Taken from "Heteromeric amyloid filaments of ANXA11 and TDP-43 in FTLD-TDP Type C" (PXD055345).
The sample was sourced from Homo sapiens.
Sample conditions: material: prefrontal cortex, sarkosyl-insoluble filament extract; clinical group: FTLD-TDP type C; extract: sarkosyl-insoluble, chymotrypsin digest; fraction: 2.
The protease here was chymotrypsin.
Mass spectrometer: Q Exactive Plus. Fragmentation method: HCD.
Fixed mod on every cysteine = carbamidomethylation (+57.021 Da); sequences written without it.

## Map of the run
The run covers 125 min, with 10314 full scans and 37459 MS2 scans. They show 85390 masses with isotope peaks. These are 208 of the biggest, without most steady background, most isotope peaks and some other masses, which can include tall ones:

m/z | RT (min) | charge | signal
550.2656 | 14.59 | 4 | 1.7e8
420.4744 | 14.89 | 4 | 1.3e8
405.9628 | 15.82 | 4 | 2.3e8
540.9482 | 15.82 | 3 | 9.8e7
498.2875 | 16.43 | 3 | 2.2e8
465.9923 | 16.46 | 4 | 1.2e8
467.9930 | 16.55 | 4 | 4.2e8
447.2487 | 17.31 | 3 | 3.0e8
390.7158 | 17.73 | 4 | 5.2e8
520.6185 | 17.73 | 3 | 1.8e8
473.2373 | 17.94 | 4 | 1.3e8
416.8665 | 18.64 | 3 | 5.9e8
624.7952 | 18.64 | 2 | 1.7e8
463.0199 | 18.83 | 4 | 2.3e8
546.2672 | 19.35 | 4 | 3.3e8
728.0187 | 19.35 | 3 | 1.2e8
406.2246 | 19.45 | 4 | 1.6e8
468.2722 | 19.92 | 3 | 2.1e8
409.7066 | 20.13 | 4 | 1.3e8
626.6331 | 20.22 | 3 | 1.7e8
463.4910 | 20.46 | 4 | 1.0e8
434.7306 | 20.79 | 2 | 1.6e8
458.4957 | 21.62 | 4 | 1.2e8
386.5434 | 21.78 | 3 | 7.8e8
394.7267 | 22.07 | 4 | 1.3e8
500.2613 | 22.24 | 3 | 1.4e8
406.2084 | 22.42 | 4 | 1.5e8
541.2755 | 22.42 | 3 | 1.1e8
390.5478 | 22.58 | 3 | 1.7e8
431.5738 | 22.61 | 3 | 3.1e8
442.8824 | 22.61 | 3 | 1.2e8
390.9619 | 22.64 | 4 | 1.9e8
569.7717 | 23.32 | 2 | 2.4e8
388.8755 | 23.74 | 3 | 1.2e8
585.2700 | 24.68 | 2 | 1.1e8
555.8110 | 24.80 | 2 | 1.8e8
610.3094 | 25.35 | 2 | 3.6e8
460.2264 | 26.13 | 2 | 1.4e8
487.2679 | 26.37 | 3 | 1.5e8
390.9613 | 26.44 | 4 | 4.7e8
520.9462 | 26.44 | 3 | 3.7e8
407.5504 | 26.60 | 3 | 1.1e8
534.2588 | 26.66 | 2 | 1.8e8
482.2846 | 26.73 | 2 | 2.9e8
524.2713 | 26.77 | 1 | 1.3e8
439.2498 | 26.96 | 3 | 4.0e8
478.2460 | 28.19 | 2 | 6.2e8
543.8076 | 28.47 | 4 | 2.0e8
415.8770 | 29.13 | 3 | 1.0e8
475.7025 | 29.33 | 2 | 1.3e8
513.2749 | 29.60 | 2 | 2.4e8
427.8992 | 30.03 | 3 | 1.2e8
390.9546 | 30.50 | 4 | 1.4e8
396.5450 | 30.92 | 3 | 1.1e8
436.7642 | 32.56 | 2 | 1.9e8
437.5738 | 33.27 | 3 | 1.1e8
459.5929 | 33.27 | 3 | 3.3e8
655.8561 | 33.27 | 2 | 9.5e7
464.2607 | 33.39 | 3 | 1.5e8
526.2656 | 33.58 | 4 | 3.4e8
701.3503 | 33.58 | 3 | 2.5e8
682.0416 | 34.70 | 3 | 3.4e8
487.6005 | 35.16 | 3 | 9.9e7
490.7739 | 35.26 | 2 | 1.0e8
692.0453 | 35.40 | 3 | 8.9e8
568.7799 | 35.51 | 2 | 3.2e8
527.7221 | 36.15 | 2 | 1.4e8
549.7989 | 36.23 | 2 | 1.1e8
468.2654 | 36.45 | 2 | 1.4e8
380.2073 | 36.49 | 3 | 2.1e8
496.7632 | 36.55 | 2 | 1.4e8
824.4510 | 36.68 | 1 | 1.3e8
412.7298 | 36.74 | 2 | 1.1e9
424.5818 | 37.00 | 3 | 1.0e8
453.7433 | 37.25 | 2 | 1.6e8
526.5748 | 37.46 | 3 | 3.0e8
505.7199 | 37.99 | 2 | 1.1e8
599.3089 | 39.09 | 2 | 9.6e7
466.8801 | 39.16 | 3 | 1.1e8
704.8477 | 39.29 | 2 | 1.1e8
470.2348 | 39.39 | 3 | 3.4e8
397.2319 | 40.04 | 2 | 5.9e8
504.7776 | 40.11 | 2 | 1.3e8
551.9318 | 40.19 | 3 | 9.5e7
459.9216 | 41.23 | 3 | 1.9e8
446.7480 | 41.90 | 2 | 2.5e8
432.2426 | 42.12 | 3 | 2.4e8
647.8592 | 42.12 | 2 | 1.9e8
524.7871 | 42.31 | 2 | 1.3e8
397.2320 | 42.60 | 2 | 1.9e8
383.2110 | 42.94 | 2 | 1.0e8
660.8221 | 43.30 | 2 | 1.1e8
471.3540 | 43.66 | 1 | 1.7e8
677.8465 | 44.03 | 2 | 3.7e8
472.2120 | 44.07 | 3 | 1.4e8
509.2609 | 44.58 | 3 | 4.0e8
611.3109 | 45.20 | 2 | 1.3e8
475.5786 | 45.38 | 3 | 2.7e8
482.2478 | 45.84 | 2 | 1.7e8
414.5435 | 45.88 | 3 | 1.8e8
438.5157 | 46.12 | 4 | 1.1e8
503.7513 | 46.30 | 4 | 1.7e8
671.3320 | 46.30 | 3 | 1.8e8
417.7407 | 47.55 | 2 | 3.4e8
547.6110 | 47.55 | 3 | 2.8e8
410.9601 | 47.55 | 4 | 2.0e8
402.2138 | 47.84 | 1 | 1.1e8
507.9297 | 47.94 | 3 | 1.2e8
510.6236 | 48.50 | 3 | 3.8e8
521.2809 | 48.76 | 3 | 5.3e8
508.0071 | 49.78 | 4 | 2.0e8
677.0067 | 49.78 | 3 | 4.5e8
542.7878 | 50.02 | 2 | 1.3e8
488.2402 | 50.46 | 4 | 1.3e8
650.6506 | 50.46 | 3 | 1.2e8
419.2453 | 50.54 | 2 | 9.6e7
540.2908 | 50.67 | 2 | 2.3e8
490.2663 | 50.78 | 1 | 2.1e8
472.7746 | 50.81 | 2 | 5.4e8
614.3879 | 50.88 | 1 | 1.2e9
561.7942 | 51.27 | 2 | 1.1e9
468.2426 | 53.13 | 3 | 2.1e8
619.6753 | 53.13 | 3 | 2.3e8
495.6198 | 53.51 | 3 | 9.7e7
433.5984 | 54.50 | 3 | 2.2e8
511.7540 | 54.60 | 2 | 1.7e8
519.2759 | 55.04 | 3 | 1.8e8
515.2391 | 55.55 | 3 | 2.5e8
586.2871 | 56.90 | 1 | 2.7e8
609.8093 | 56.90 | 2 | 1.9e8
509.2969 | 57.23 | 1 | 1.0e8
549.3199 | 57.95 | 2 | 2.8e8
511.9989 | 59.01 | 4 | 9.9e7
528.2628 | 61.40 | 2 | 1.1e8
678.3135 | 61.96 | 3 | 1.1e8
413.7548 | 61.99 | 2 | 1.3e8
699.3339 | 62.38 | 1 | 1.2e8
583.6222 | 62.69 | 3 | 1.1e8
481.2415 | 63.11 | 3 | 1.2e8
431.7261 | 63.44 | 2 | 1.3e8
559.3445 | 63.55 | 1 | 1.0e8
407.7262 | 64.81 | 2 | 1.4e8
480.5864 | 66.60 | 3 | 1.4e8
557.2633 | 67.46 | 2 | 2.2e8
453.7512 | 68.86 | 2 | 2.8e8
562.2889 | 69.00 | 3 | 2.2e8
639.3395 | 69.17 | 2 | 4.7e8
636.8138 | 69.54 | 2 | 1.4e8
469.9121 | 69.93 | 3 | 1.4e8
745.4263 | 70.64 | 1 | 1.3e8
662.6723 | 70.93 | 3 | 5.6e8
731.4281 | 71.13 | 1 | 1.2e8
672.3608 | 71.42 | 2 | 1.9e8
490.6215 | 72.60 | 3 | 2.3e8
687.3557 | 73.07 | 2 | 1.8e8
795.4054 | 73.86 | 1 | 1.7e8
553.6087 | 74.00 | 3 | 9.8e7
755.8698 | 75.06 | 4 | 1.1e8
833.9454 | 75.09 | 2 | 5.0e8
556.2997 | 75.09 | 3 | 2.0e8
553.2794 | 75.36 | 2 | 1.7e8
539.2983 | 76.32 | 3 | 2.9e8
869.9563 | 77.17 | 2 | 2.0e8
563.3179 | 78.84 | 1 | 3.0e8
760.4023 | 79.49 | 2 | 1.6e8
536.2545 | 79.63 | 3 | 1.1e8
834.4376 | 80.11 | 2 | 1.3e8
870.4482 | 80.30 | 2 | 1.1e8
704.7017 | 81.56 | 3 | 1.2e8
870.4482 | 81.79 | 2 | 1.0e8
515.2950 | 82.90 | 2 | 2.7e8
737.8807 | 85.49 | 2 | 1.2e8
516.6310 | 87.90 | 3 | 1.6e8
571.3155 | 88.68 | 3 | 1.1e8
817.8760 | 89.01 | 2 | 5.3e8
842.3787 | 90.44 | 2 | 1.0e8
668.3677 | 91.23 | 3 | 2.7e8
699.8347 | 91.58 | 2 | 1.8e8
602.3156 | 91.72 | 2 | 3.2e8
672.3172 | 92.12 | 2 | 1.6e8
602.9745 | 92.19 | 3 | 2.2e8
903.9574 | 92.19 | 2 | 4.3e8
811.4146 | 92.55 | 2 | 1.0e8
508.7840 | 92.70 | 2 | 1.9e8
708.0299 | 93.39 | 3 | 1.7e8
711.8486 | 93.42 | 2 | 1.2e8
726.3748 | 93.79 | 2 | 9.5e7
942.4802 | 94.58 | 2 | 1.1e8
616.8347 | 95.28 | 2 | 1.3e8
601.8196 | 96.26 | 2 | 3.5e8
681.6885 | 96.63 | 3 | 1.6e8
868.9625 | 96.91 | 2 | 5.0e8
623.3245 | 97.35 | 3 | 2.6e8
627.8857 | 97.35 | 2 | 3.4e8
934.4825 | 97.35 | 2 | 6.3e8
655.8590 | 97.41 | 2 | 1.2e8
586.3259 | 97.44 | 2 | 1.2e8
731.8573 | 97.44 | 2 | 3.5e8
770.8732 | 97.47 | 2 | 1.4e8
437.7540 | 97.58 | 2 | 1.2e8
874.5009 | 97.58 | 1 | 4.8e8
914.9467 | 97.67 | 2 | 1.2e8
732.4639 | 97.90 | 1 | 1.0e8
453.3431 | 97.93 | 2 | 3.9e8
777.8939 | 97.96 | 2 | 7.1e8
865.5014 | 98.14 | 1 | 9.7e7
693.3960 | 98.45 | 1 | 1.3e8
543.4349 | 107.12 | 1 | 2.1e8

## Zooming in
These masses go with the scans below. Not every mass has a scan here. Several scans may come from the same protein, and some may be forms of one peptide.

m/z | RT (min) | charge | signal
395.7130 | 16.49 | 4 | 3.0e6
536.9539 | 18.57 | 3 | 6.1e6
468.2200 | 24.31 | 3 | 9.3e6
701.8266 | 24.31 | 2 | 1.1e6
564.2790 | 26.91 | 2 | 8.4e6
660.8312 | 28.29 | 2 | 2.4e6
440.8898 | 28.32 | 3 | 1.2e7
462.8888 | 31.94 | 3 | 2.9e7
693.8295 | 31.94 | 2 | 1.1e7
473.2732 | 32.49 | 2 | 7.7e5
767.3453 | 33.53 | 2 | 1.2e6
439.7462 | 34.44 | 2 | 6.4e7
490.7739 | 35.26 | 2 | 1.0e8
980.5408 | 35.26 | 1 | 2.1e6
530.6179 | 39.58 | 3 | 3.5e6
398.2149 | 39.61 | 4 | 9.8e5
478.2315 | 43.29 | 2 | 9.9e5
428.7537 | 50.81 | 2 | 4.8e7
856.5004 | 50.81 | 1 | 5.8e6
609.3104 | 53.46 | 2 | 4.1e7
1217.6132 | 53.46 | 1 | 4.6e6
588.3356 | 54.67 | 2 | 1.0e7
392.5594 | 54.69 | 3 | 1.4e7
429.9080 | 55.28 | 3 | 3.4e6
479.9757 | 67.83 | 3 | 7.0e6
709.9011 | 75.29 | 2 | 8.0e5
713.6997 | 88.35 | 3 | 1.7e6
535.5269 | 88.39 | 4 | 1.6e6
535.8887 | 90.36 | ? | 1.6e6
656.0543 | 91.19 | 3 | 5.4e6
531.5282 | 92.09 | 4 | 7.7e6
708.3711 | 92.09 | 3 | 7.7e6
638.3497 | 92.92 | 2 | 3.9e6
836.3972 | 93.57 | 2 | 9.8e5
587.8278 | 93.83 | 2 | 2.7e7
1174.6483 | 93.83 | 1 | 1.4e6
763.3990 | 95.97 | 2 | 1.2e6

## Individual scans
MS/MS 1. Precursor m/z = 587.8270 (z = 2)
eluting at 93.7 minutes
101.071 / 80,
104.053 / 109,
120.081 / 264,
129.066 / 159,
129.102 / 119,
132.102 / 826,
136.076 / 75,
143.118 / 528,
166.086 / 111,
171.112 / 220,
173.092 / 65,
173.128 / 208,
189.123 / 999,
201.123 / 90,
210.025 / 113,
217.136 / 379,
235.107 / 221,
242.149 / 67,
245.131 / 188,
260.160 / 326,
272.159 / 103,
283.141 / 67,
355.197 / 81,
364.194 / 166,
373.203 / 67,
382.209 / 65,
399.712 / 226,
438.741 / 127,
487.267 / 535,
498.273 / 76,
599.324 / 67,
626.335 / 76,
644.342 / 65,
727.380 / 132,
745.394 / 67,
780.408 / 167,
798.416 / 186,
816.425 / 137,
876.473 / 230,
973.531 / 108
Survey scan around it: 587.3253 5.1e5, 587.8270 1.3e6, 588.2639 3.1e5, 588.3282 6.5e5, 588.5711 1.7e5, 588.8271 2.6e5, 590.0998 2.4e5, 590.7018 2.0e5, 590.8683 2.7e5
Best hit: MIAQTVTAVAGL 0.99
Source protein: ADP/ATP translocase 2 (SLC25A5, P05141)
Peak identities:
132.102 → y_1
189.123 → y_2
260.160 → y_3
245.131 → b_2
644.342 → b_6
745.394 → b_7
816.425 → b_8
171.112 → y_2-H2O
242.149 → y_3-H2O
626.335 → b_6-H2O
727.380 → b_7-H2O
798.416 → b_8-H2O
217.136 → a_2
129.066 → AG internal
173.092 → TA internal
173.128 → TV-CO internal
201.123 → TV internal
272.159 → VTA internal
101.071 → imm Q
104.053 → imm M

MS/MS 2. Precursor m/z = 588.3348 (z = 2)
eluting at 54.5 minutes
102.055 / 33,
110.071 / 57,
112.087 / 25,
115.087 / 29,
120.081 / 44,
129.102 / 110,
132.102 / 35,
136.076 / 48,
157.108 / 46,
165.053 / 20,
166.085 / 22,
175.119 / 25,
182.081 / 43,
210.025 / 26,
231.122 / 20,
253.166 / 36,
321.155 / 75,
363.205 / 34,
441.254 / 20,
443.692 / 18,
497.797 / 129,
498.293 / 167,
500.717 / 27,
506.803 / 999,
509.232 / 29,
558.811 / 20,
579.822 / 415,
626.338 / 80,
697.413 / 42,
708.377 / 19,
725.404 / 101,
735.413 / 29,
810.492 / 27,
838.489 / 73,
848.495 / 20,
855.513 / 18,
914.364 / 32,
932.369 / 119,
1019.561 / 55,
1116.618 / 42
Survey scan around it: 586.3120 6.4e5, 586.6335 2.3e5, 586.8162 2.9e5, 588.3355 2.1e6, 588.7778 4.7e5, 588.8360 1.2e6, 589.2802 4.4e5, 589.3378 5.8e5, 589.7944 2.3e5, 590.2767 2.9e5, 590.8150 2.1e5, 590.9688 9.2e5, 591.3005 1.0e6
Best hit: RGNLANVIRY 0.99
Source protein: ADP/ATP translocase 2 (SLC25A5, P05141) (or a close relative)
Peak identities:
182.081 → y_1
735.413 → y_6
848.495 → y_7
1019.561 → y_9
441.254 → b_4
626.338 → b_6
725.404 → b_7
363.205 → b_7++
838.489 → b_8
497.797 → b_9++
321.155 → y_2-NH3
708.377 → b_7-NH3
697.413 → a_7
810.492 → a_8
579.822 → prec-NH3++
112.087 → imm R-NH3
136.076 → imm Y

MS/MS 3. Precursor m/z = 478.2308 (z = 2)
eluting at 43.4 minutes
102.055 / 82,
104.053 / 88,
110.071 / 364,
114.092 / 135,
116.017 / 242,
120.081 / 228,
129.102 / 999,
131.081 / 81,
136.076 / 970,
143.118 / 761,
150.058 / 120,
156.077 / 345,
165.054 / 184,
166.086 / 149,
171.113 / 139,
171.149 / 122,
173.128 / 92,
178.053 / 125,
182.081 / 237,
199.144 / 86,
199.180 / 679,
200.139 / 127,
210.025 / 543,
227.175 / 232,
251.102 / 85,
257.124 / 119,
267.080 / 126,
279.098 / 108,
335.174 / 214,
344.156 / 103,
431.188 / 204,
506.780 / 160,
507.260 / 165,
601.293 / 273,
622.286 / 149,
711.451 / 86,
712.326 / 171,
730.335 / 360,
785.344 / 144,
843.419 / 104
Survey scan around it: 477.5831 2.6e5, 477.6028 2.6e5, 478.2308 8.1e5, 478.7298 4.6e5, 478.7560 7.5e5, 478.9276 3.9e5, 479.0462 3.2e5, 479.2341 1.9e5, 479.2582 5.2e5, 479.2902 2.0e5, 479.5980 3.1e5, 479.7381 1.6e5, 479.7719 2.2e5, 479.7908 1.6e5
Best hit: GIYDTAKGM 0.95
Source protein: ADP/ATP translocase 2 (SLC25A5, P05141)
Peak identities:
150.058 → y_1
335.174 → y_3
507.260 → y_5
622.286 → y_6
785.344 → y_7
171.113 → b_2
431.188 → b_4-H2O
143.118 → a_2
104.053 → imm M
136.076 → imm Y

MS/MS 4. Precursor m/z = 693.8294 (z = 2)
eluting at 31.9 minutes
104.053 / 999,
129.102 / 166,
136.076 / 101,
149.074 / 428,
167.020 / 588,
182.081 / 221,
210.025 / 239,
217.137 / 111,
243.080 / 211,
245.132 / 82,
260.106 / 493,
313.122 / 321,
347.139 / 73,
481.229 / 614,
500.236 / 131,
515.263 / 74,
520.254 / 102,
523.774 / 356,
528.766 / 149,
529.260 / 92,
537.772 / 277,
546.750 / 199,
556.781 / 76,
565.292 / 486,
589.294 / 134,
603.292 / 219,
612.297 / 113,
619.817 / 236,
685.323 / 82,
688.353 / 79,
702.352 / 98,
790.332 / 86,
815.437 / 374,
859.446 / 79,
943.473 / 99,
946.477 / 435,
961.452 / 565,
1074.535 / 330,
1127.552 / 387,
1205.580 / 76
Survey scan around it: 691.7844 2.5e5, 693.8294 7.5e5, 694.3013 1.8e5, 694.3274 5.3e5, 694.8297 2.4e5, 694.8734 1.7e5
Best hit: MQSGRKGTDIMY 0.99
Source protein: ADP/ATP translocase 2 (SLC25A5, P05141)
Peak identities:
182.081 → y_1
313.122 → y_2
1127.552 → y_10
260.106 → b_2
347.139 → b_3
688.353 → b_6
961.452 → b_9
481.229 → b_9++
1074.535 → b_10
537.772 → b_10++
1205.580 → b_11
603.292 → b_11++
243.080 → b_2-NH3
528.766 → b_10-H2O++
529.260 → b_10-NH3++
217.137 → IM-CO internal
245.132 → IM internal
104.053 → imm M
136.076 → imm Y

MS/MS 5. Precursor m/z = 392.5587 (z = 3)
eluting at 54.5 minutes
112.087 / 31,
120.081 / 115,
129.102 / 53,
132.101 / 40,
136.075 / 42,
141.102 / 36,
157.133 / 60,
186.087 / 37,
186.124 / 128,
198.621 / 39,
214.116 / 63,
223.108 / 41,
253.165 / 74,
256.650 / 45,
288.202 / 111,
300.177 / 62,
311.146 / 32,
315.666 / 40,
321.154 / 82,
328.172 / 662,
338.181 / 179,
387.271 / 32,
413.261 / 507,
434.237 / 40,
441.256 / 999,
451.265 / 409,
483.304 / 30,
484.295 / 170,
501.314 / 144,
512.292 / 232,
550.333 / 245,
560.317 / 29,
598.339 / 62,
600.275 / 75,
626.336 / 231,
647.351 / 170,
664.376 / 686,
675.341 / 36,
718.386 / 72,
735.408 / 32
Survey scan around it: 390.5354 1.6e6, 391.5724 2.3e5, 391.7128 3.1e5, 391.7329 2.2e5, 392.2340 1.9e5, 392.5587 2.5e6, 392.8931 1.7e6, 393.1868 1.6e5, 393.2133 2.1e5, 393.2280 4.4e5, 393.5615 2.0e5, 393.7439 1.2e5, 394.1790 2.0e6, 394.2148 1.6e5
Same neutral mass as scan 2, in a different charge state and at about the same time. Recurring here: scan 2's b_4, b_6 and y_6.
Best hit: RGNLANVIRY 0.99
Source protein: ADP/ATP translocase 2 (SLC25A5, P05141) (or a close relative)
Peak identities:
338.181 → y_2
451.265 → y_3
550.333 → y_4
664.376 → y_5
735.408 → y_6
328.172 → b_3
441.256 → b_4
512.292 → b_5
256.650 → b_5++
626.336 → b_6
321.154 → y_2-NH3
434.237 → y_3-NH3
647.351 → y_5-NH3
718.386 → y_6-NH3
311.146 → b_3-NH3
300.177 → a_3
413.261 → a_4
484.295 → a_5
598.339 → a_6
186.087 → AN internal
186.124 → NV-CO internal
214.116 → NV internal
483.304 → NVIR internal
112.087 → imm R-NH3
136.075 → imm Y

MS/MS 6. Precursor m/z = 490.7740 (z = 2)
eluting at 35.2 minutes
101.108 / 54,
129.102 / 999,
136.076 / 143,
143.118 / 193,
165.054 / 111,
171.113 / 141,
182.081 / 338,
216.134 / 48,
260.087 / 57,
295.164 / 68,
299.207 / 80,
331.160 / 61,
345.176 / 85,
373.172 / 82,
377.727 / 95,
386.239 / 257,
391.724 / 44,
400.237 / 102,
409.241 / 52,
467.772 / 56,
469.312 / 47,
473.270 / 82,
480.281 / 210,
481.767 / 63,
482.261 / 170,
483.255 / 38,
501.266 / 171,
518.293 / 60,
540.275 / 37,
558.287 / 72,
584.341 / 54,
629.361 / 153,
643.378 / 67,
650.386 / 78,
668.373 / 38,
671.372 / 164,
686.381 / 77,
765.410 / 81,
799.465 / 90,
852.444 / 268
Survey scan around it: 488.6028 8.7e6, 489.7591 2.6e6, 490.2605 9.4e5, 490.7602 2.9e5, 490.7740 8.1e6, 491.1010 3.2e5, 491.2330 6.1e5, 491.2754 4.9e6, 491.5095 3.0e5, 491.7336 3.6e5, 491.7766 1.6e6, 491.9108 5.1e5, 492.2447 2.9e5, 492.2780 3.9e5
Best hit: KSDGIKGLY 0.99
Source protein: ADP/ATP translocase 2 (SLC25A5, P05141)
Peak identities:
182.081 → y_1
295.164 → y_2
480.281 → y_4
650.386 → y_6
765.410 → y_7
852.444 → y_8
216.134 → b_2
331.160 → b_3
501.266 → b_5
629.361 → b_6
686.381 → b_7
799.465 → b_8
400.237 → b_8++
483.255 → b_5-H2O
668.373 → b_7-H2O
391.724 → b_8-NH3++
101.108 → a_1
473.270 → a_5
481.767 → prec-H2O++
482.261 → prec-NH3++
143.118 → GI-CO internal
171.113 → GI internal
260.087 → SDG internal
299.207 → GIK internal
373.172 → SDGI internal
136.076 → imm Y

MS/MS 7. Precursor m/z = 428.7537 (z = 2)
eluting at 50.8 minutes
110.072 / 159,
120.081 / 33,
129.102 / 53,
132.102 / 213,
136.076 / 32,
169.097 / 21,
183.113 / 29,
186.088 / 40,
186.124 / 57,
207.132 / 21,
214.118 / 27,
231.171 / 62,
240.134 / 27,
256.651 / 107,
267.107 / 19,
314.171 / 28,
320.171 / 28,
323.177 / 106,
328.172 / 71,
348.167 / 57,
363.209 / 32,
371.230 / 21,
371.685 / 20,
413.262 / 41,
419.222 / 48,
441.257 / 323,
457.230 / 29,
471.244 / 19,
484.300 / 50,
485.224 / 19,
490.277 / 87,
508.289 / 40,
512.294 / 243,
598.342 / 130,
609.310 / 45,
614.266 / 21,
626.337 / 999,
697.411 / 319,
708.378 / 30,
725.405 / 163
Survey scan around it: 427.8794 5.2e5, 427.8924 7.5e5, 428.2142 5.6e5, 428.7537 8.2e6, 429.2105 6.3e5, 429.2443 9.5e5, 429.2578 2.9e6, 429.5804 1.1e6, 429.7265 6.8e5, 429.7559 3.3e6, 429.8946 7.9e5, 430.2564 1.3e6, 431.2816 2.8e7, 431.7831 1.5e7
Relative to scan 5, this peptide measures about 319.16 Da lighter. Recurring here: scan 5's b_3, b_4, b_5, b_5++ and b_6. Shifted by that mass: that scan's y_3 to 132.102 (y_1 here), y_4 to 231.171 (y_2 here).
Best hit: RGNLANVI 0.99
Source protein: ADP/ATP translocase 2 (SLC25A5, P05141) (or a close relative)
Peak identities:
132.102 → y_1
231.171 → y_2
328.172 → b_3
441.257 → b_4
512.294 → b_5
256.651 → b_5++
626.337 → b_6
725.405 → b_7
363.209 → b_7++
609.310 → b_6-NH3
708.378 → b_7-NH3
413.262 → a_4
484.300 → a_5
598.342 → a_6
697.411 → a_7
186.088 → AN internal
186.124 → NV-CO internal
214.118 → NV internal

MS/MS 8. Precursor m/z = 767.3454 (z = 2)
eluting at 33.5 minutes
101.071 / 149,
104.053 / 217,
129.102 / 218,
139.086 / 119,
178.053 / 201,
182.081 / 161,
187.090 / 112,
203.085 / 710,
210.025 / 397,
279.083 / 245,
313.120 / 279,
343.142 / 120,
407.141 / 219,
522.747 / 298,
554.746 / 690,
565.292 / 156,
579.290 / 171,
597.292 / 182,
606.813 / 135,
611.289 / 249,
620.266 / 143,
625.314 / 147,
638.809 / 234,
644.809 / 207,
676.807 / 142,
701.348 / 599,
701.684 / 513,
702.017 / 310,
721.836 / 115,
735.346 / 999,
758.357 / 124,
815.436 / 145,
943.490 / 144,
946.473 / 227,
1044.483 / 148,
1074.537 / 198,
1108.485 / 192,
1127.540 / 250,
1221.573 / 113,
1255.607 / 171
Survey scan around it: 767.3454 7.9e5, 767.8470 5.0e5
Compared with scan 4, the neutral mass is about 147.03 Da heavier. Recurring here: scan 4's y_1, y_2 and y_10. Shifted by that mass, divided by the ion's charge: scan 4's b_2 to 407.141 (b_3 here), b_9 to 1108.485 (b_10 here), b_9++ to 554.746 (b_10++ here), b_10 to 1221.573 (b_11 here), b_10++ to 611.289 (b_11++ here).
Best hit: M[+15.9949]MQSGRKGTDIMY 0.55; or MM[+15.9949]QSGRKGTDIMY 0.30
Source protein: ADP/ATP translocase 2 (SLC25A5, P05141)
Peak identities, assuming the first:
182.081 → y_1
313.120 → y_2
1127.540 → y_10
1255.607 → y_11
279.083 → b_2
407.141 → b_3
1108.485 → b_10
554.746 → b_10++
1221.573 → b_11
611.289 → b_11++
676.807 → b_12++
343.142 → b_3-CH4SO
1044.483 → b_10-CH4SO
735.346 → prec-CH4SO++
101.071 → imm Q
104.053 → imm M

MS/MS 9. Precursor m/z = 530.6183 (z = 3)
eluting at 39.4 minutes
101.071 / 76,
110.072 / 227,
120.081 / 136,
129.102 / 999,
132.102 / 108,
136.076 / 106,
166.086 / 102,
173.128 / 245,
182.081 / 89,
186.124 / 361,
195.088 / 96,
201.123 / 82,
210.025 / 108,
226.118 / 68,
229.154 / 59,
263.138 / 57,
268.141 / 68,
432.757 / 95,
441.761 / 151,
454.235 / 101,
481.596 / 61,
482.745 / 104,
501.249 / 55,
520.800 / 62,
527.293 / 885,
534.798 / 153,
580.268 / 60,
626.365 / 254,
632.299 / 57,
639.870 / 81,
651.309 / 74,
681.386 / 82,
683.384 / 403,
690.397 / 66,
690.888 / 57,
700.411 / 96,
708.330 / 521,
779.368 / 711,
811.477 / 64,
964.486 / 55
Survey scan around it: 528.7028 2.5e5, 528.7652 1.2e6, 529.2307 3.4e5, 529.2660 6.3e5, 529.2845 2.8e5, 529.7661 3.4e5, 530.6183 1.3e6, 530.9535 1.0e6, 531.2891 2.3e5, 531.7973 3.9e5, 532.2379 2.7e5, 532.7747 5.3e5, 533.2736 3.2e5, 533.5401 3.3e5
Best hit: RLAADVGKAGAEREF 0.99
Source protein: ADP/ATP translocase 2 (SLC25A5, P05141)
Peak identities:
166.086 → y_1
226.118 → y_3++
580.268 → y_4
651.309 → y_5
708.330 → y_6
779.368 → y_7
454.235 → y_8++
964.486 → y_9
482.745 → y_9++
527.293 → b_5
626.365 → b_6
683.384 → b_7
811.477 → b_8
441.761 → b_9++
432.757 → b_9-H2O++
186.124 → GK internal
120.081 → imm F

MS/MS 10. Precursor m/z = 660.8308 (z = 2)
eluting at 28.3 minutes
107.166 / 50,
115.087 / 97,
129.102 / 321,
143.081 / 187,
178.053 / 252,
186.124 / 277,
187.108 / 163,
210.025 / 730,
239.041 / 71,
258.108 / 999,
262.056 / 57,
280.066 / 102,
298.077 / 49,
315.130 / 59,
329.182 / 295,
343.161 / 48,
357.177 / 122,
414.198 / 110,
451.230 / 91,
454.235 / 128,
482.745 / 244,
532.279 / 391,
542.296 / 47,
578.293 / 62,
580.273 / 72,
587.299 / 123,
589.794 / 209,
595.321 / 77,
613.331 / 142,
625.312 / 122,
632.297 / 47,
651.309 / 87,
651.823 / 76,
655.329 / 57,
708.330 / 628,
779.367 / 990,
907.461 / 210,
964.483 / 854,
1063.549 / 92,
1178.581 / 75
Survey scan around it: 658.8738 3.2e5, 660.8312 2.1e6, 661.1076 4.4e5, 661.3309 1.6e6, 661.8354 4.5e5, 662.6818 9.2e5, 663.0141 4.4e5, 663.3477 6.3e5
Relative to scan 9, this peptide measures about 269.19 Da lighter. Shared peaks include scan 9's y_4, y_5, y_6, y_7, y_8++, y_9 and y_9++. Moved by the same mass: scan 9's b_5 to 258.108 (b_3 here), b_6 to 357.177 (b_4 here), b_7 to 414.198 (b_5 here), b_8 to 542.296 (b_6 here).
Best hit: AADVGKAGAEREF 0.99
Source protein: ADP/ATP translocase 2 (SLC25A5, P05141)
Peak identities:
451.230 → y_3
580.273 → y_4
651.309 → y_5
708.330 → y_6
779.367 → y_7
907.461 → y_8
454.235 → y_8++
964.483 → y_9
482.745 → y_9++
1063.549 → y_10
532.279 → y_10++
1178.581 → y_11
589.794 → y_11++
625.312 → y_12++
143.081 → b_2
258.108 → b_3
357.177 → b_4
414.198 → b_5
542.296 → b_6
613.331 → b_7
578.293 → b_12++
595.321 → b_7-H2O
115.087 → a_2
329.182 → a_4
651.823 → prec-H2O++
186.124 → GK internal
343.161 → ADVG internal

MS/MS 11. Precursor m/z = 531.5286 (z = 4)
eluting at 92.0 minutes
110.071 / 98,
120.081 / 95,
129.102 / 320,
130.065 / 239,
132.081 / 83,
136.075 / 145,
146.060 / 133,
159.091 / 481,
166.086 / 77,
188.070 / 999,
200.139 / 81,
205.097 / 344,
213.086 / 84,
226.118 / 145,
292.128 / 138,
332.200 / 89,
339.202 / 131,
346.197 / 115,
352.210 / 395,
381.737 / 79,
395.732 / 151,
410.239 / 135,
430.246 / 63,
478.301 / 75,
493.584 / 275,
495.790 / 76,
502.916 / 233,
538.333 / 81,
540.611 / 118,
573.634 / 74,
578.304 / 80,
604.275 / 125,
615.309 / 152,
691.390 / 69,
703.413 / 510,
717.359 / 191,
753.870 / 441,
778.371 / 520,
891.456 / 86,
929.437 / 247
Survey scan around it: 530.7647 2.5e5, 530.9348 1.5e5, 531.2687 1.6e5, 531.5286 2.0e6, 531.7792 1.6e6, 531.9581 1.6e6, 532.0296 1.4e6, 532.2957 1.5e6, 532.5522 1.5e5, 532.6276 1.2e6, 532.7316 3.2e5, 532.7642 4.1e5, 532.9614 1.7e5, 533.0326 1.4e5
Best hit: DTAKGMLPDPKNTHIVISW 0.90
Source protein: ADP/ATP translocase 2 (SLC25A5, P05141)
Peak identities:
205.097 → y_1
292.128 → y_2
604.275 → b_6
717.359 → b_7
929.437 → b_9
753.870 → b_14++
502.916 → b_14+++
540.611 → b_15+++
573.634 → b_16+++
430.246 → KGML internal
578.304 → PKNTH internal
691.390 → PKNTHI internal
110.071 → imm H
159.091 → imm W

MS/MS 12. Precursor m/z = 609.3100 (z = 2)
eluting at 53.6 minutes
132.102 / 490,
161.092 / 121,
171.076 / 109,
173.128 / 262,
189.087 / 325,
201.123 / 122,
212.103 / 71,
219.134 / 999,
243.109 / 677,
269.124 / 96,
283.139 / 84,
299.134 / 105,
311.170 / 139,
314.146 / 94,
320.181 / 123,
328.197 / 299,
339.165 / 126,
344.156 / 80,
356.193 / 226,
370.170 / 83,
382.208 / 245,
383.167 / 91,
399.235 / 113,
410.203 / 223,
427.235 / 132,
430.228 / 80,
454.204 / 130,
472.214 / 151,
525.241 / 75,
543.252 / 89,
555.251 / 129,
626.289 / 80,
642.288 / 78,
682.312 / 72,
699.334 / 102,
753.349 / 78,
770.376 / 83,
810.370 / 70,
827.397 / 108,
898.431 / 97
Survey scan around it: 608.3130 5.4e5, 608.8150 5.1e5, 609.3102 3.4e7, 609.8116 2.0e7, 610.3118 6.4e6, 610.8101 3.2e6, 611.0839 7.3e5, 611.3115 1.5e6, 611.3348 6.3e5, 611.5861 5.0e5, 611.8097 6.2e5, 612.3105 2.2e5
Best hit: AGNLASGGAAGATSL 0.99
Source protein: ADP/ATP translocase 2 (SLC25A5, P05141) (or a close relative)
Peak identities:
132.102 → y_1
219.134 → y_2
320.181 → y_3
243.109 → b_3
356.193 → b_4
699.334 → b_9
770.376 → b_10
827.397 → b_11
898.431 → b_12
201.123 → y_2-H2O
430.228 → y_5-H2O
339.165 → b_4-NH3
410.203 → b_5-NH3
682.312 → b_9-NH3
753.349 → b_10-NH3
810.370 → b_11-NH3
328.197 → a_4
161.092 → TS-CO internal
171.076 → TS-H2O internal
189.087 → TS internal

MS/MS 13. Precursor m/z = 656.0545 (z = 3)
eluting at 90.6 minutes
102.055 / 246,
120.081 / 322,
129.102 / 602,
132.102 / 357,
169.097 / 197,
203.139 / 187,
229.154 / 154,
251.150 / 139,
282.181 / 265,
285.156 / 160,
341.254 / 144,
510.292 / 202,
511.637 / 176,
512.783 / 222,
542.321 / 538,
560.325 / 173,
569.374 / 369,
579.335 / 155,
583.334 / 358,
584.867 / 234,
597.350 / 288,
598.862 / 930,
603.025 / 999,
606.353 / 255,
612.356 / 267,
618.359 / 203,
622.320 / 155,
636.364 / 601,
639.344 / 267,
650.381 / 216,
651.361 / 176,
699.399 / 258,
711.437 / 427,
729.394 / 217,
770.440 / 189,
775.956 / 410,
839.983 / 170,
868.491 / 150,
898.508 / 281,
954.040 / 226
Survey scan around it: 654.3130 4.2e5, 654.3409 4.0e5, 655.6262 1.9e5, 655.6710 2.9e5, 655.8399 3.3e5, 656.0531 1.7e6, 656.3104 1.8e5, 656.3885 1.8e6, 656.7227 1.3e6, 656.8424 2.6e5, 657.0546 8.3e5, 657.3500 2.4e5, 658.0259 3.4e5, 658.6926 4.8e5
Best hit: K[+42.0470]GIIDCVVRIPKEQGVL 0.75
Source protein: ADP/ATP translocase 2 (SLC25A5, P05141), if the peptide is right
Peak identities:
132.102 → y_1
770.440 → y_7
699.399 → y_12++
898.508 → y_16++
341.254 → b_3
729.394 → b_6
542.321 → b_9++
598.862 → b_10++
711.437 → b_12++
775.956 → b_13++
839.983 → b_14++
868.491 → b_15++
650.381 → prec-NH3+++
285.156 → QGV internal
639.344 → PKEQGV internal
102.055 → imm E

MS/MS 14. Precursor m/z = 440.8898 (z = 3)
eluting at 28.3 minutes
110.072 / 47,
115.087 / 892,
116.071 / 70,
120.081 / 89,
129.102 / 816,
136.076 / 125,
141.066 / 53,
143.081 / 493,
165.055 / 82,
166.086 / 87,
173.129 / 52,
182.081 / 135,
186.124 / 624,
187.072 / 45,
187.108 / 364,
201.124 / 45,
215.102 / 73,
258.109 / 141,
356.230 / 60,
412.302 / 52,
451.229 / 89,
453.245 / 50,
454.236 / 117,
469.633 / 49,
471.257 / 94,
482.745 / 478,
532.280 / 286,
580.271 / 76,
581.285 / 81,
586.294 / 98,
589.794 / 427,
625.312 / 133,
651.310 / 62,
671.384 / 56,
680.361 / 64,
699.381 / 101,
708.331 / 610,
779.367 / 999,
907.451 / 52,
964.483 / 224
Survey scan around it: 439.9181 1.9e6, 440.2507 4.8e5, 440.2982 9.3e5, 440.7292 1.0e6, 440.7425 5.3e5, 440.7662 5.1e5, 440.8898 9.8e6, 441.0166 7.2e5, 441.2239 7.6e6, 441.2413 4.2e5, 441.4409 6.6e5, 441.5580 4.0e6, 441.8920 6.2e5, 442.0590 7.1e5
Same neutral mass as scan 10, in a different charge state and at about the same time. Shared peaks include that scan's y_6, y_7, y_8++, y_9, y_9++, y_10++, y_11++ and y_12++.
Best hit: AADVGKAGAEREF 0.99
Source protein: ADP/ATP translocase 2 (SLC25A5, P05141)
Peak identities:
166.086 → y_1
451.229 → y_3
580.271 → y_4
651.310 → y_5
708.331 → y_6
779.367 → y_7
454.236 → y_8++
964.483 → y_9
482.745 → y_9++
532.280 → y_10++
589.794 → y_11++
625.312 → y_12++
143.081 → b_2
258.109 → b_3
581.285 → y_11-NH3++
115.087 → a_2
186.124 → GK internal
187.072 → AD internal
187.108 → DV-CO internal
215.102 → DV internal
356.230 → VGKA internal
120.081 → imm F

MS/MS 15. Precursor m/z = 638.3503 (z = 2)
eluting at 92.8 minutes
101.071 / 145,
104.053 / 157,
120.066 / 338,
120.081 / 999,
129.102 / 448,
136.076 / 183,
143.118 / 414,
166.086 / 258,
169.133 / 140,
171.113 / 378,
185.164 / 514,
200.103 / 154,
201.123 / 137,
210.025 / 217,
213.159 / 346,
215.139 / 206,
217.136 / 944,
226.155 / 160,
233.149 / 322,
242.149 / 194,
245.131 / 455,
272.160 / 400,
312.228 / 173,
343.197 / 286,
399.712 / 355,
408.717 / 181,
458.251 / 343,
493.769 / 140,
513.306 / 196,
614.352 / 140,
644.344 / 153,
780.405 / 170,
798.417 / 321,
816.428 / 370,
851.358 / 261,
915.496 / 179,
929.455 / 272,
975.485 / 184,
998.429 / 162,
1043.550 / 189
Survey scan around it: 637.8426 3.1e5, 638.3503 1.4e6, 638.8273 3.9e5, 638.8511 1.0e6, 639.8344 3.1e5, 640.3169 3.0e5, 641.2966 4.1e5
Relative to scan 1, the neutral mass is about 101.05 Da heavier. Shared peaks include scan 1's b_2, b_6 and b_8. Shifted by that mass: that scan's y_1 to 233.149 (y_2 here).
Best hit: MIAQTVTAVAGLT 0.99
Source protein: ADP/ATP translocase 2 (SLC25A5, P05141)
Peak identities:
120.066 → y_1
233.149 → y_2
245.131 → b_2
644.344 → b_6
816.428 → b_8
915.496 → b_9
1043.550 → b_11
215.139 → y_2-H2O
272.160 → y_3-H2O
343.197 → y_4-H2O
513.306 → y_6-H2O
614.352 → y_7-H2O
798.417 → b_8-H2O
217.136 → a_2
143.118 → AV-CO internal
171.113 → AV internal
200.103 → AQ internal
201.123 → TV internal
242.149 → AVA internal
101.071 → imm Q
104.053 → imm M

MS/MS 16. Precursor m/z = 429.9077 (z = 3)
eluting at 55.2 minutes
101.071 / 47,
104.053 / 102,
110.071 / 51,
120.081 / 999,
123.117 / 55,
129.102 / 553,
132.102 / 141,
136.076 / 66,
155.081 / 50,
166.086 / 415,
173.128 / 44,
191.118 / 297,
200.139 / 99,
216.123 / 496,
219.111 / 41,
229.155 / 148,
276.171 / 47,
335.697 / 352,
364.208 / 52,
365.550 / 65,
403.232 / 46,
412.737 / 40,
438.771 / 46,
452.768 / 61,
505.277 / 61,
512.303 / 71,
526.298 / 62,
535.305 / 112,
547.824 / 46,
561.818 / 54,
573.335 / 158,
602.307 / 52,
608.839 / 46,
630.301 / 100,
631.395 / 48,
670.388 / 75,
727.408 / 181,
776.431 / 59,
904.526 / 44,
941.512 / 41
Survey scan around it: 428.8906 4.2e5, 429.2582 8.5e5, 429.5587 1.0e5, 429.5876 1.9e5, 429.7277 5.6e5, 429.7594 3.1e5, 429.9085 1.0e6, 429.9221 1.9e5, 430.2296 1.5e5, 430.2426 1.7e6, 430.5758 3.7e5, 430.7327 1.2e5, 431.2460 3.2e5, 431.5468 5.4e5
Best hit: AFKDKYKQLF 0.50; or AFKDKYKQIF 0.50
Source protein: ADP/ATP translocase 2 (SLC25A5, P05141) (or a close relative)
Peak identities, assuming the first:
166.086 → y_1
941.512 → y_7
535.305 → y_8++
608.839 → y_9++
219.111 → b_2
505.277 → b_8++
561.818 → b_9++
526.298 → y_8-H2O++
191.118 → a_2
101.071 → imm Q
120.081 → imm F
136.076 → imm Y

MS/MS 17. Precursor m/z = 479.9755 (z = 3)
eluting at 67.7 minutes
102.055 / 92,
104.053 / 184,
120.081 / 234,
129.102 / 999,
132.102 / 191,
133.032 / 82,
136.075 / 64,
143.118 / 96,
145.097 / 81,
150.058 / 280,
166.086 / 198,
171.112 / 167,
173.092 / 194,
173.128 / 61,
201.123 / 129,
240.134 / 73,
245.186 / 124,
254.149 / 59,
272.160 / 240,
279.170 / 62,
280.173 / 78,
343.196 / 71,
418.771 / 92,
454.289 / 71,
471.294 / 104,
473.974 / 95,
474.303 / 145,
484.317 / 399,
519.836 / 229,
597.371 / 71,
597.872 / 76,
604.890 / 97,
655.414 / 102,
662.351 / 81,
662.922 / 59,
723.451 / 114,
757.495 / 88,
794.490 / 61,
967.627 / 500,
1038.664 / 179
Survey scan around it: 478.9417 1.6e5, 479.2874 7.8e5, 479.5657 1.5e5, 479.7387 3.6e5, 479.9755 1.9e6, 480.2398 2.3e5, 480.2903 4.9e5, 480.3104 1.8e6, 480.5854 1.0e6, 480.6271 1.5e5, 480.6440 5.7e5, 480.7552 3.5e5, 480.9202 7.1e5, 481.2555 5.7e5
Best hit: KTAVAPIERVKLL 0.99
Source protein: ADP/ATP translocase 2 (SLC25A5, P05141) (or a close relative)
Peak identities:
132.102 → y_1
245.186 → y_2
757.495 → y_6
967.627 → y_8
484.317 → y_8++
1038.664 → y_9
519.836 → y_9++
604.890 → y_11++
655.414 → y_12++
471.294 → b_5
597.371 → b_11++
473.974 → prec-H2O+++
474.303 → prec-NH3+++
254.149 → TAV-H2O internal
272.160 → TAV internal
343.196 → TAVA internal
723.451 → PIERVK internal
102.055 → imm E
597.872 → b_11++ iso1

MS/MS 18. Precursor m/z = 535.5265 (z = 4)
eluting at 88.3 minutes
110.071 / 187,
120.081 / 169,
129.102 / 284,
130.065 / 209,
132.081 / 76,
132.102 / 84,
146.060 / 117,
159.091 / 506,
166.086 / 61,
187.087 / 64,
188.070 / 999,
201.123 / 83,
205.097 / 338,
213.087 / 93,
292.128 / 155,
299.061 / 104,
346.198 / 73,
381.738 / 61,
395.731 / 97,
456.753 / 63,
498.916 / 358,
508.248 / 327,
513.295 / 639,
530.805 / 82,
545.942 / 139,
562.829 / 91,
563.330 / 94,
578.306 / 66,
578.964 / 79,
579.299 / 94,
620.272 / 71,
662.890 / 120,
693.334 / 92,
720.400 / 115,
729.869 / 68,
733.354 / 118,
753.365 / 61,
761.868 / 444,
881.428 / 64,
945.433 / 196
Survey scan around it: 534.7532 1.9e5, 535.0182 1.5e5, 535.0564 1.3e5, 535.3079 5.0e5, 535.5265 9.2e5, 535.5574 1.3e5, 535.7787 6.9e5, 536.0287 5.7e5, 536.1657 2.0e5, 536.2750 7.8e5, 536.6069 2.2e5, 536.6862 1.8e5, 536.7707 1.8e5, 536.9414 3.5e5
Compared with scan 11, this peptide measures about 15.99 Da heavier. Shared peaks include that scan's y_1 and y_2. Moved by the same mass, divided by the ion's charge: that scan's b_6 to 620.272, b_7 to 733.354, b_9 to 945.433, b_14++ to 761.868, b_14+++ to 508.248.
Best hit: DTAKGM[+15.9949]LPDPKNTHIVISW 0.99
Source protein: ADP/ATP translocase 2 (SLC25A5, P05141)
Peak identities:
205.097 → y_1
292.128 → y_2
620.272 → b_6
733.354 → b_7
945.433 → b_9
693.334 → b_13++
761.868 → b_14++
508.248 → b_14+++
545.942 → b_15+++
578.964 → b_16+++
187.087 → y_1-H2O
578.306 → PKNTH internal
110.071 → imm H
159.091 → imm W
579.299 → b_16+++ iso1

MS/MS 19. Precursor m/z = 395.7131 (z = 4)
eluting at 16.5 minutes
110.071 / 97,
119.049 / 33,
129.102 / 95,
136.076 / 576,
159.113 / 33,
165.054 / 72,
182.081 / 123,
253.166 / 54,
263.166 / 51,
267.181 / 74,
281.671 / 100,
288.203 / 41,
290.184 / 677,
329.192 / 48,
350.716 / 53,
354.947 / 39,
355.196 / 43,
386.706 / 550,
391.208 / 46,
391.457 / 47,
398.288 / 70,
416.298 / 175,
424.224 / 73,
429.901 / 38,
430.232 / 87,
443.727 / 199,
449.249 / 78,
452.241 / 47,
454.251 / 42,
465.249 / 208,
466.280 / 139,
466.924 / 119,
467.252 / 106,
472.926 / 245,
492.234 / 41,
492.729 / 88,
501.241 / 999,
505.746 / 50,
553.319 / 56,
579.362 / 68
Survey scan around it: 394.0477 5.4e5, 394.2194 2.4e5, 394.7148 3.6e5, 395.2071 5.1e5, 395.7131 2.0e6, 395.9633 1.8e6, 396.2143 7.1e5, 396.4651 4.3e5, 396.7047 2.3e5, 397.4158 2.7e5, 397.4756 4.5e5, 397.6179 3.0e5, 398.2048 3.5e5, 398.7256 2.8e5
Best hit: ARRSVSDNDIRKY 0.99
Source protein: Transitional endoplasmic reticulum ATPase (VCP, P55072)
Peak identities:
182.081 → y_1
466.280 → y_3
579.362 → y_4
290.184 → y_4++
505.746 → y_8++
329.192 → b_6++
386.706 → b_7++
443.727 → b_8++
501.241 → b_9++
424.224 → b_11+++
466.924 → b_12+++
449.249 → y_3-NH3
281.671 → y_4-NH3++
454.251 → b_4-NH3
553.319 → b_5-NH3
492.234 → b_9-H2O++
492.729 → b_9-NH3++
391.208 → prec-H2O++++
391.457 → prec-NH3++++
398.288 → IRK internal
136.076 → imm Y

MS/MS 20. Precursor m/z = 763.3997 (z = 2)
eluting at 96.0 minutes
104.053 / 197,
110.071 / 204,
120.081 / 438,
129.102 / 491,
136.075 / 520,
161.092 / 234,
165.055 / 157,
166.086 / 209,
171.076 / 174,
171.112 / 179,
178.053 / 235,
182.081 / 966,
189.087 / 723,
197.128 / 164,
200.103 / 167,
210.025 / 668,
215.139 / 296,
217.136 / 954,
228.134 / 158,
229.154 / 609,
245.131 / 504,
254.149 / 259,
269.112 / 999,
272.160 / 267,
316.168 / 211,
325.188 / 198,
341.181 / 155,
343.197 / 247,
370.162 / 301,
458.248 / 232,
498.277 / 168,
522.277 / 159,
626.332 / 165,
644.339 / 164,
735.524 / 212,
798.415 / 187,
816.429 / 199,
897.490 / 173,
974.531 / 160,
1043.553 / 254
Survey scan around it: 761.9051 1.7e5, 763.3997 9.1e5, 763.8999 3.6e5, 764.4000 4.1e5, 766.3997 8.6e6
Relative to scan 15, this peptide measures about 250.10 Da heavier. Shared peaks include scan 15's b_2, b_6, b_8 and b_11. Moved by the same mass: that scan's y_1 to 370.162 (y_3 here).
Best hit: MIAQTVTAVAGLTSY 0.99
Source protein: ADP/ATP translocase 2 (SLC25A5, P05141)
Peak identities:
182.081 → y_1
269.112 → y_2
370.162 → y_3
245.131 → b_2
316.168 → b_3
644.339 → b_6
816.429 → b_8
1043.553 → b_11
626.332 → b_6-H2O
798.415 → b_8-H2O
897.490 → b_9-H2O
217.136 → a_2
161.092 → TS-CO internal
171.076 → TS-H2O internal
171.112 → AV internal
189.087 → TS internal
197.128 → LT-H2O internal
200.103 → AQ internal
215.139 → LT internal
228.134 → VAG internal
254.149 → VTA-H2O internal
272.160 → VTA internal
343.197 → TAVA internal
104.053 → imm M
136.075 → imm Y

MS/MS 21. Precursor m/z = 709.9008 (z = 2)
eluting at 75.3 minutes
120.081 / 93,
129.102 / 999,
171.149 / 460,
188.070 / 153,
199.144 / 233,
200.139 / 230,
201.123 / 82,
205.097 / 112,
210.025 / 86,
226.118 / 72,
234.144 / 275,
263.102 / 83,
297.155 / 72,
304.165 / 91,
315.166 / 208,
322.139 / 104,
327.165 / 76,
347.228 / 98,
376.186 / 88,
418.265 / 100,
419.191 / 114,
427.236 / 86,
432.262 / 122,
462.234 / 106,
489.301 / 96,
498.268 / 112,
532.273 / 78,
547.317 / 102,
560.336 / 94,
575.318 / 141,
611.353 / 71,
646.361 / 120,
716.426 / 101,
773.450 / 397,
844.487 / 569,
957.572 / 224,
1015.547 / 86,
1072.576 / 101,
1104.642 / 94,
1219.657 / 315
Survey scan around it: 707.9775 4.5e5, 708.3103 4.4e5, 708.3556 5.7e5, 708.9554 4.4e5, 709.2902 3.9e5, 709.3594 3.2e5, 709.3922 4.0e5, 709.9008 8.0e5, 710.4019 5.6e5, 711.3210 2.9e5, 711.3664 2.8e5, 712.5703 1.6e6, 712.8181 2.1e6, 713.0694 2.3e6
Best hit: AKDFLAGGVAAAISK 0.99
Source protein: ADP/ATP translocase 2 (SLC25A5, P05141)
Peak identities:
234.144 → y_2
347.228 → y_3
418.265 → y_4
489.301 → y_5
560.336 → y_6
716.426 → y_8
773.450 → y_9
844.487 → y_10
957.572 → y_11
1104.642 → y_12
1219.657 → y_13
200.139 → b_2
315.166 → b_3
462.234 → b_4
575.318 → b_5
646.361 → b_6
1072.576 → b_12
129.102 → y_1-H2O
297.155 → b_3-H2O
201.123 → IS internal
263.102 → DF internal
376.186 → DFL internal
120.081 → imm F

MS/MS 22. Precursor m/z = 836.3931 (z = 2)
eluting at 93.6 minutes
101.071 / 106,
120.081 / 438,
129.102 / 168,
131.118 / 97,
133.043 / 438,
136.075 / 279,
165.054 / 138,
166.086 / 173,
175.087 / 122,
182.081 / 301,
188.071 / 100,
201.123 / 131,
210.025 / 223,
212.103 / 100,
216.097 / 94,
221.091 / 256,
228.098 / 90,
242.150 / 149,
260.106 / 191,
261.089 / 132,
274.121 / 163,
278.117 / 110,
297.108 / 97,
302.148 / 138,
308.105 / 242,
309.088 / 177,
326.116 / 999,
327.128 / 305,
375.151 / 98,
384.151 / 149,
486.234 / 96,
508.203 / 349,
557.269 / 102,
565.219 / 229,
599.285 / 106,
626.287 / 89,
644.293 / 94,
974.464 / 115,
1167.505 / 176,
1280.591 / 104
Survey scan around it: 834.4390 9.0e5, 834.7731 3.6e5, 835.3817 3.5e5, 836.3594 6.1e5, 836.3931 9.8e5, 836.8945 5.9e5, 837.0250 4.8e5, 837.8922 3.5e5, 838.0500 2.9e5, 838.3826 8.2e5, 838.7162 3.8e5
Best hit: FAGNLASGGAAGATSLCF 0.60
Source protein: ADP/ATP translocase 2 (SLC25A5, P05141) (or a close relative), if the peptide is right
Peak identities:
166.086 → y_1
326.116 → y_2
974.464 → b_12
308.105 → y_2-H2O
486.234 → b_5-NH3
557.269 → b_6-NH3
644.293 → b_7-NH3
216.097 → ASG internal
120.081 → imm F
133.043 → imm C(cam)

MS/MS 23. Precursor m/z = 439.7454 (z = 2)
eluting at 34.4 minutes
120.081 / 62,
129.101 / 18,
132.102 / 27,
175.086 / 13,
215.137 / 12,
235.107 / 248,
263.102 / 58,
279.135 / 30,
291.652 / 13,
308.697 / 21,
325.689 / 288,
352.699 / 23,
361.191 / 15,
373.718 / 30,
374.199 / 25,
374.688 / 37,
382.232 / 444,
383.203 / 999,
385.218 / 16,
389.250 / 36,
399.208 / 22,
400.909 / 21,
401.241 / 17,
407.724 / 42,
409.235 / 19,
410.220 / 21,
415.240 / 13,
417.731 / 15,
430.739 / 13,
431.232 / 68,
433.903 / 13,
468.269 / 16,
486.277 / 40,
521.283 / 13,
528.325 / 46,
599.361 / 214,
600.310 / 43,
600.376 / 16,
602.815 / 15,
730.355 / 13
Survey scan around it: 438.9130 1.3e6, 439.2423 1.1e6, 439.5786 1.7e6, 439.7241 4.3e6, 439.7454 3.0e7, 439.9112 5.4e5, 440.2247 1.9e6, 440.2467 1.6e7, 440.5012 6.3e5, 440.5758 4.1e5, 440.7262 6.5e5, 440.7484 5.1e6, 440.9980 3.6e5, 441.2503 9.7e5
Best hit: DFARTRL 0.98
Source protein: ADP/ATP translocase 2 (SLC25A5, P05141) (or a close relative)
Peak identities:
132.102 → y_1
389.250 → y_3
308.697 → y_5++
382.232 → y_6++
263.102 → b_2
374.199 → b_6++
528.325 → y_4-NH3
599.361 → y_5-NH3
373.718 → y_6-NH3++
730.355 → b_6-NH3
235.107 → a_2
430.739 → prec-H2O++
431.232 → prec-NH3++
120.081 → imm F

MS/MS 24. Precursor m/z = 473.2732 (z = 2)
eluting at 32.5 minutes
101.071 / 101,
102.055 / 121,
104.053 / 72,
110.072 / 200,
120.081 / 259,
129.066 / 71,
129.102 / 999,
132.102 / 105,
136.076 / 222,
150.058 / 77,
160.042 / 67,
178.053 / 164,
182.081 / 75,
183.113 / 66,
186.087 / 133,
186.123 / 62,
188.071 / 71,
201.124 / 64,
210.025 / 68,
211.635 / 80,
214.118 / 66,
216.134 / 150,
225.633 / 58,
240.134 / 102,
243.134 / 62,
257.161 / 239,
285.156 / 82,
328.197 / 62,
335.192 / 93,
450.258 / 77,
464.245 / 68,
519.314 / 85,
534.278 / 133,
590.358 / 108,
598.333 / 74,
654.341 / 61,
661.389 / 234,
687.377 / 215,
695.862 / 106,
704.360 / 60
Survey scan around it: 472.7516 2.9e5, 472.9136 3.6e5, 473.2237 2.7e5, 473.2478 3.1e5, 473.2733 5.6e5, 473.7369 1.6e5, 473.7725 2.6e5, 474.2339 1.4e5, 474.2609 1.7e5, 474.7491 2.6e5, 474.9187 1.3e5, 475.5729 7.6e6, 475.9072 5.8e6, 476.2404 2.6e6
Best hit: AGGVAAAISKT 0.99
Source protein: ADP/ATP translocase 2 (SLC25A5, P05141)
Peak identities:
335.192 → y_3
519.314 → y_5
661.389 → y_7
129.066 → b_2
186.087 → b_3
285.156 → b_4
102.055 → y_1-H2O
101.071 → a_2
257.161 → a_4

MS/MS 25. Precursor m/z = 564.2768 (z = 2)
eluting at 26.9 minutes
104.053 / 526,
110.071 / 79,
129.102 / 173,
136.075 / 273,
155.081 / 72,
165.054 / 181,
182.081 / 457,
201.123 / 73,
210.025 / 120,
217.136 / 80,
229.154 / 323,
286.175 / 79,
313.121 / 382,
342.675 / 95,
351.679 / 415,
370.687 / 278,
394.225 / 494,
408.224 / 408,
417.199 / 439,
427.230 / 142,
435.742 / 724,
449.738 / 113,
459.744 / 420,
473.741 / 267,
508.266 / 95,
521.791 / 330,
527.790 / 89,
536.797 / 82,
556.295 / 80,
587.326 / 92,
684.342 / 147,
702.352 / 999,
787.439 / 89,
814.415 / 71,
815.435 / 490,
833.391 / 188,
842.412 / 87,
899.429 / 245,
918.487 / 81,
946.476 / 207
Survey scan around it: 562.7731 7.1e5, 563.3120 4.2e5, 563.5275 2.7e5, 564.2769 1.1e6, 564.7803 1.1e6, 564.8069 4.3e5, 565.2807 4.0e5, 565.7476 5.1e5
Against scan 4, this peptide measures about 259.11 Da lighter. Shared peaks include scan 4's y_1 and y_2. Moved by the same mass, divided by the ion's charge: that scan's b_9 to 702.352 (b_7 here), b_9++ to 351.679 (b_7++ here), b_10 to 815.435 (b_8 here), b_10++ to 408.224 (b_8++ here), b_11 to 946.476 (b_9 here).
Best hit: SGRKGTDIMY 0.90
Source protein: ADP/ATP translocase 2 (SLC25A5, P05141)
Peak identities:
182.081 → y_1
313.121 → y_2
587.326 → b_6
702.352 → b_7
351.679 → b_7++
815.435 → b_8
408.224 → b_8++
946.476 → b_9
473.741 → b_9++
684.342 → b_7-H2O
342.675 → b_7-H2O++
787.439 → a_8
918.487 → a_9
104.053 → imm M
136.075 → imm Y

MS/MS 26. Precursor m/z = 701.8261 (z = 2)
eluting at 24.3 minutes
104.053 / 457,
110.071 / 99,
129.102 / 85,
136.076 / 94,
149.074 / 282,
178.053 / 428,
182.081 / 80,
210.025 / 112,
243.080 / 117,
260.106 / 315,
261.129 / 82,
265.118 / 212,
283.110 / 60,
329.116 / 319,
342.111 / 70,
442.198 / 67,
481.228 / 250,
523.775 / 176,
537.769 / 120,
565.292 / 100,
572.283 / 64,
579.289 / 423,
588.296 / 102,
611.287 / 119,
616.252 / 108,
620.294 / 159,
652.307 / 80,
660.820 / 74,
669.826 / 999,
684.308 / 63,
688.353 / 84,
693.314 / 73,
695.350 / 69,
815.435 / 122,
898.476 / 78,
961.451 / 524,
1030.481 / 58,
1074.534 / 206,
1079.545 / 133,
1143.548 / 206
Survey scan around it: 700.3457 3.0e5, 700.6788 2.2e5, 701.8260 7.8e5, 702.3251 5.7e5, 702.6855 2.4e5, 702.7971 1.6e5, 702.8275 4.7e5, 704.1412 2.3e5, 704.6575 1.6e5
Relative to scan 4, the neutral mass is about 15.99 Da heavier. Shared peaks include scan 4's b_2, b_6, b_9, b_9++, b_10, b_10++ and y_1. Moved by the same mass, divided by the ion's charge: that scan's b_11++ to 611.287, y_2 to 329.116, y_10 to 1143.548.
Best hit: MQSGRKGTDIM[+15.9949]Y 0.90
Source protein: ADP/ATP translocase 2 (SLC25A5, P05141)
Peak identities:
182.081 → y_1
329.116 → y_2
442.198 → y_3
1143.548 → y_10
260.106 → b_2
688.353 → b_6
961.451 → b_9
481.228 → b_9++
1074.534 → b_10
537.769 → b_10++
611.287 → b_11++
265.118 → y_2-CH4SO
1079.545 → y_10-CH4SO
243.080 → b_2-NH3
669.826 → prec-CH4SO++
693.314 → prec-NH3++
261.129 → IM[+15.9949] internal
104.053 → imm M
136.076 → imm Y

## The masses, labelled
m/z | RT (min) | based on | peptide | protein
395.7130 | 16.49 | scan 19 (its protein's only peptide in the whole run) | ARRSVSDNDIRKY | VCP (rests on one peptide)
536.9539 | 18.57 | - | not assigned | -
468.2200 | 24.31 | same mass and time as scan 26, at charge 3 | MQSGRKGTDIM[+15.9949]Y | SLC25A5
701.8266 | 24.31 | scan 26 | MQSGRKGTDIM[+15.9949]Y | SLC25A5
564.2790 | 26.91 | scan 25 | SGRKGTDIMY | SLC25A5
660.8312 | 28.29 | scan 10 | AADVGKAGAEREF | SLC25A5
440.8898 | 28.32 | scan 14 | AADVGKAGAEREF | SLC25A5
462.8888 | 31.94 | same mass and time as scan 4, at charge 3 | MQSGRKGTDIMY | SLC25A5
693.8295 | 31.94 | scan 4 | MQSGRKGTDIMY | SLC25A5
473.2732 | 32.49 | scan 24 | AGGVAAAISKT | SLC25A5
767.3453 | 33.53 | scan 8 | M[+15.9949]MQSGRKGTDIMY (site uncertain) | SLC25A5
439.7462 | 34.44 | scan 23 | DFARTRL | SLC25A5 (or a close relative)
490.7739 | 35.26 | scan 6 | KSDGIKGLY | SLC25A5
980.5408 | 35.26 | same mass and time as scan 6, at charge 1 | KSDGIKGLY | SLC25A5
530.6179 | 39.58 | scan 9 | RLAADVGKAGAEREF | SLC25A5
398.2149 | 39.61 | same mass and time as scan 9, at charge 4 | RLAADVGKAGAEREF | SLC25A5
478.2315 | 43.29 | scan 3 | GIYDTAKGM | SLC25A5
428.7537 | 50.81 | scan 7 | RGNLANVI | SLC25A5 (or a close relative)
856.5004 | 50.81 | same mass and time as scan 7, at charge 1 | RGNLANVI | SLC25A5 (or a close relative)
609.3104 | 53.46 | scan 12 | AGNLASGGAAGATSL | SLC25A5 (or a close relative)
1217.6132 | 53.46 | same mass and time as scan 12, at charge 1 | AGNLASGGAAGATSL | SLC25A5 (or a close relative)
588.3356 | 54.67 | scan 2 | RGNLANVIRY | SLC25A5 (or a close relative)
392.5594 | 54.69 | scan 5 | RGNLANVIRY | SLC25A5 (or a close relative)
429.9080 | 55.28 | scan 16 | AFKDKYKQLF (I or L uncertain) | SLC25A5 (or a close relative)
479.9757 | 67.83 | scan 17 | KTAVAPIERVKLL | SLC25A5 (or a close relative)
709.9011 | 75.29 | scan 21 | AKDFLAGGVAAAISK | SLC25A5
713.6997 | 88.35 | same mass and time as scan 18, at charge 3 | DTAKGM[+15.9949]LPDPKNTHIVISW | SLC25A5
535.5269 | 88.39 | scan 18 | DTAKGM[+15.9949]LPDPKNTHIVISW | SLC25A5
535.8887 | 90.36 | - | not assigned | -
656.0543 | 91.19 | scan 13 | K[+42.0470]GIIDCVVRIPKEQGVL (uncertain) | SLC25A5, if the peptide is right
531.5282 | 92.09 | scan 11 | DTAKGMLPDPKNTHIVISW | SLC25A5
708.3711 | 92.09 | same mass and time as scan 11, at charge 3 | DTAKGMLPDPKNTHIVISW | SLC25A5
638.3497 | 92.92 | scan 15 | MIAQTVTAVAGLT | SLC25A5
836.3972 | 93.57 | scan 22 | FAGNLASGGAAGATSLCF (uncertain) | SLC25A5 (or a close relative), if the peptide is right
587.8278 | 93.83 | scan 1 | MIAQTVTAVAGL | SLC25A5
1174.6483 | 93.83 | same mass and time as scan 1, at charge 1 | MIAQTVTAVAGL | SLC25A5
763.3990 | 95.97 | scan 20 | MIAQTVTAVAGLTSY | SLC25A5

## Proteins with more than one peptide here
- Scans 1, 2, 3, 4, 5, 6, 7, 8, 9, 10, 11, 12, 14, 15, 16, 17, 18, 20, 21, 23, 24, 25 and 26: 19 peptides of ADP/ATP translocase 2 (SLC25A5, P05141). These scans cover residues 9-35, 72-81, 90-99, 114-128, 135-154, 166-174, 193-229 and 239-251 of its 298 residues. 6 of the peptides could also come from a close relative. Scans 13 and 22 may belong here too.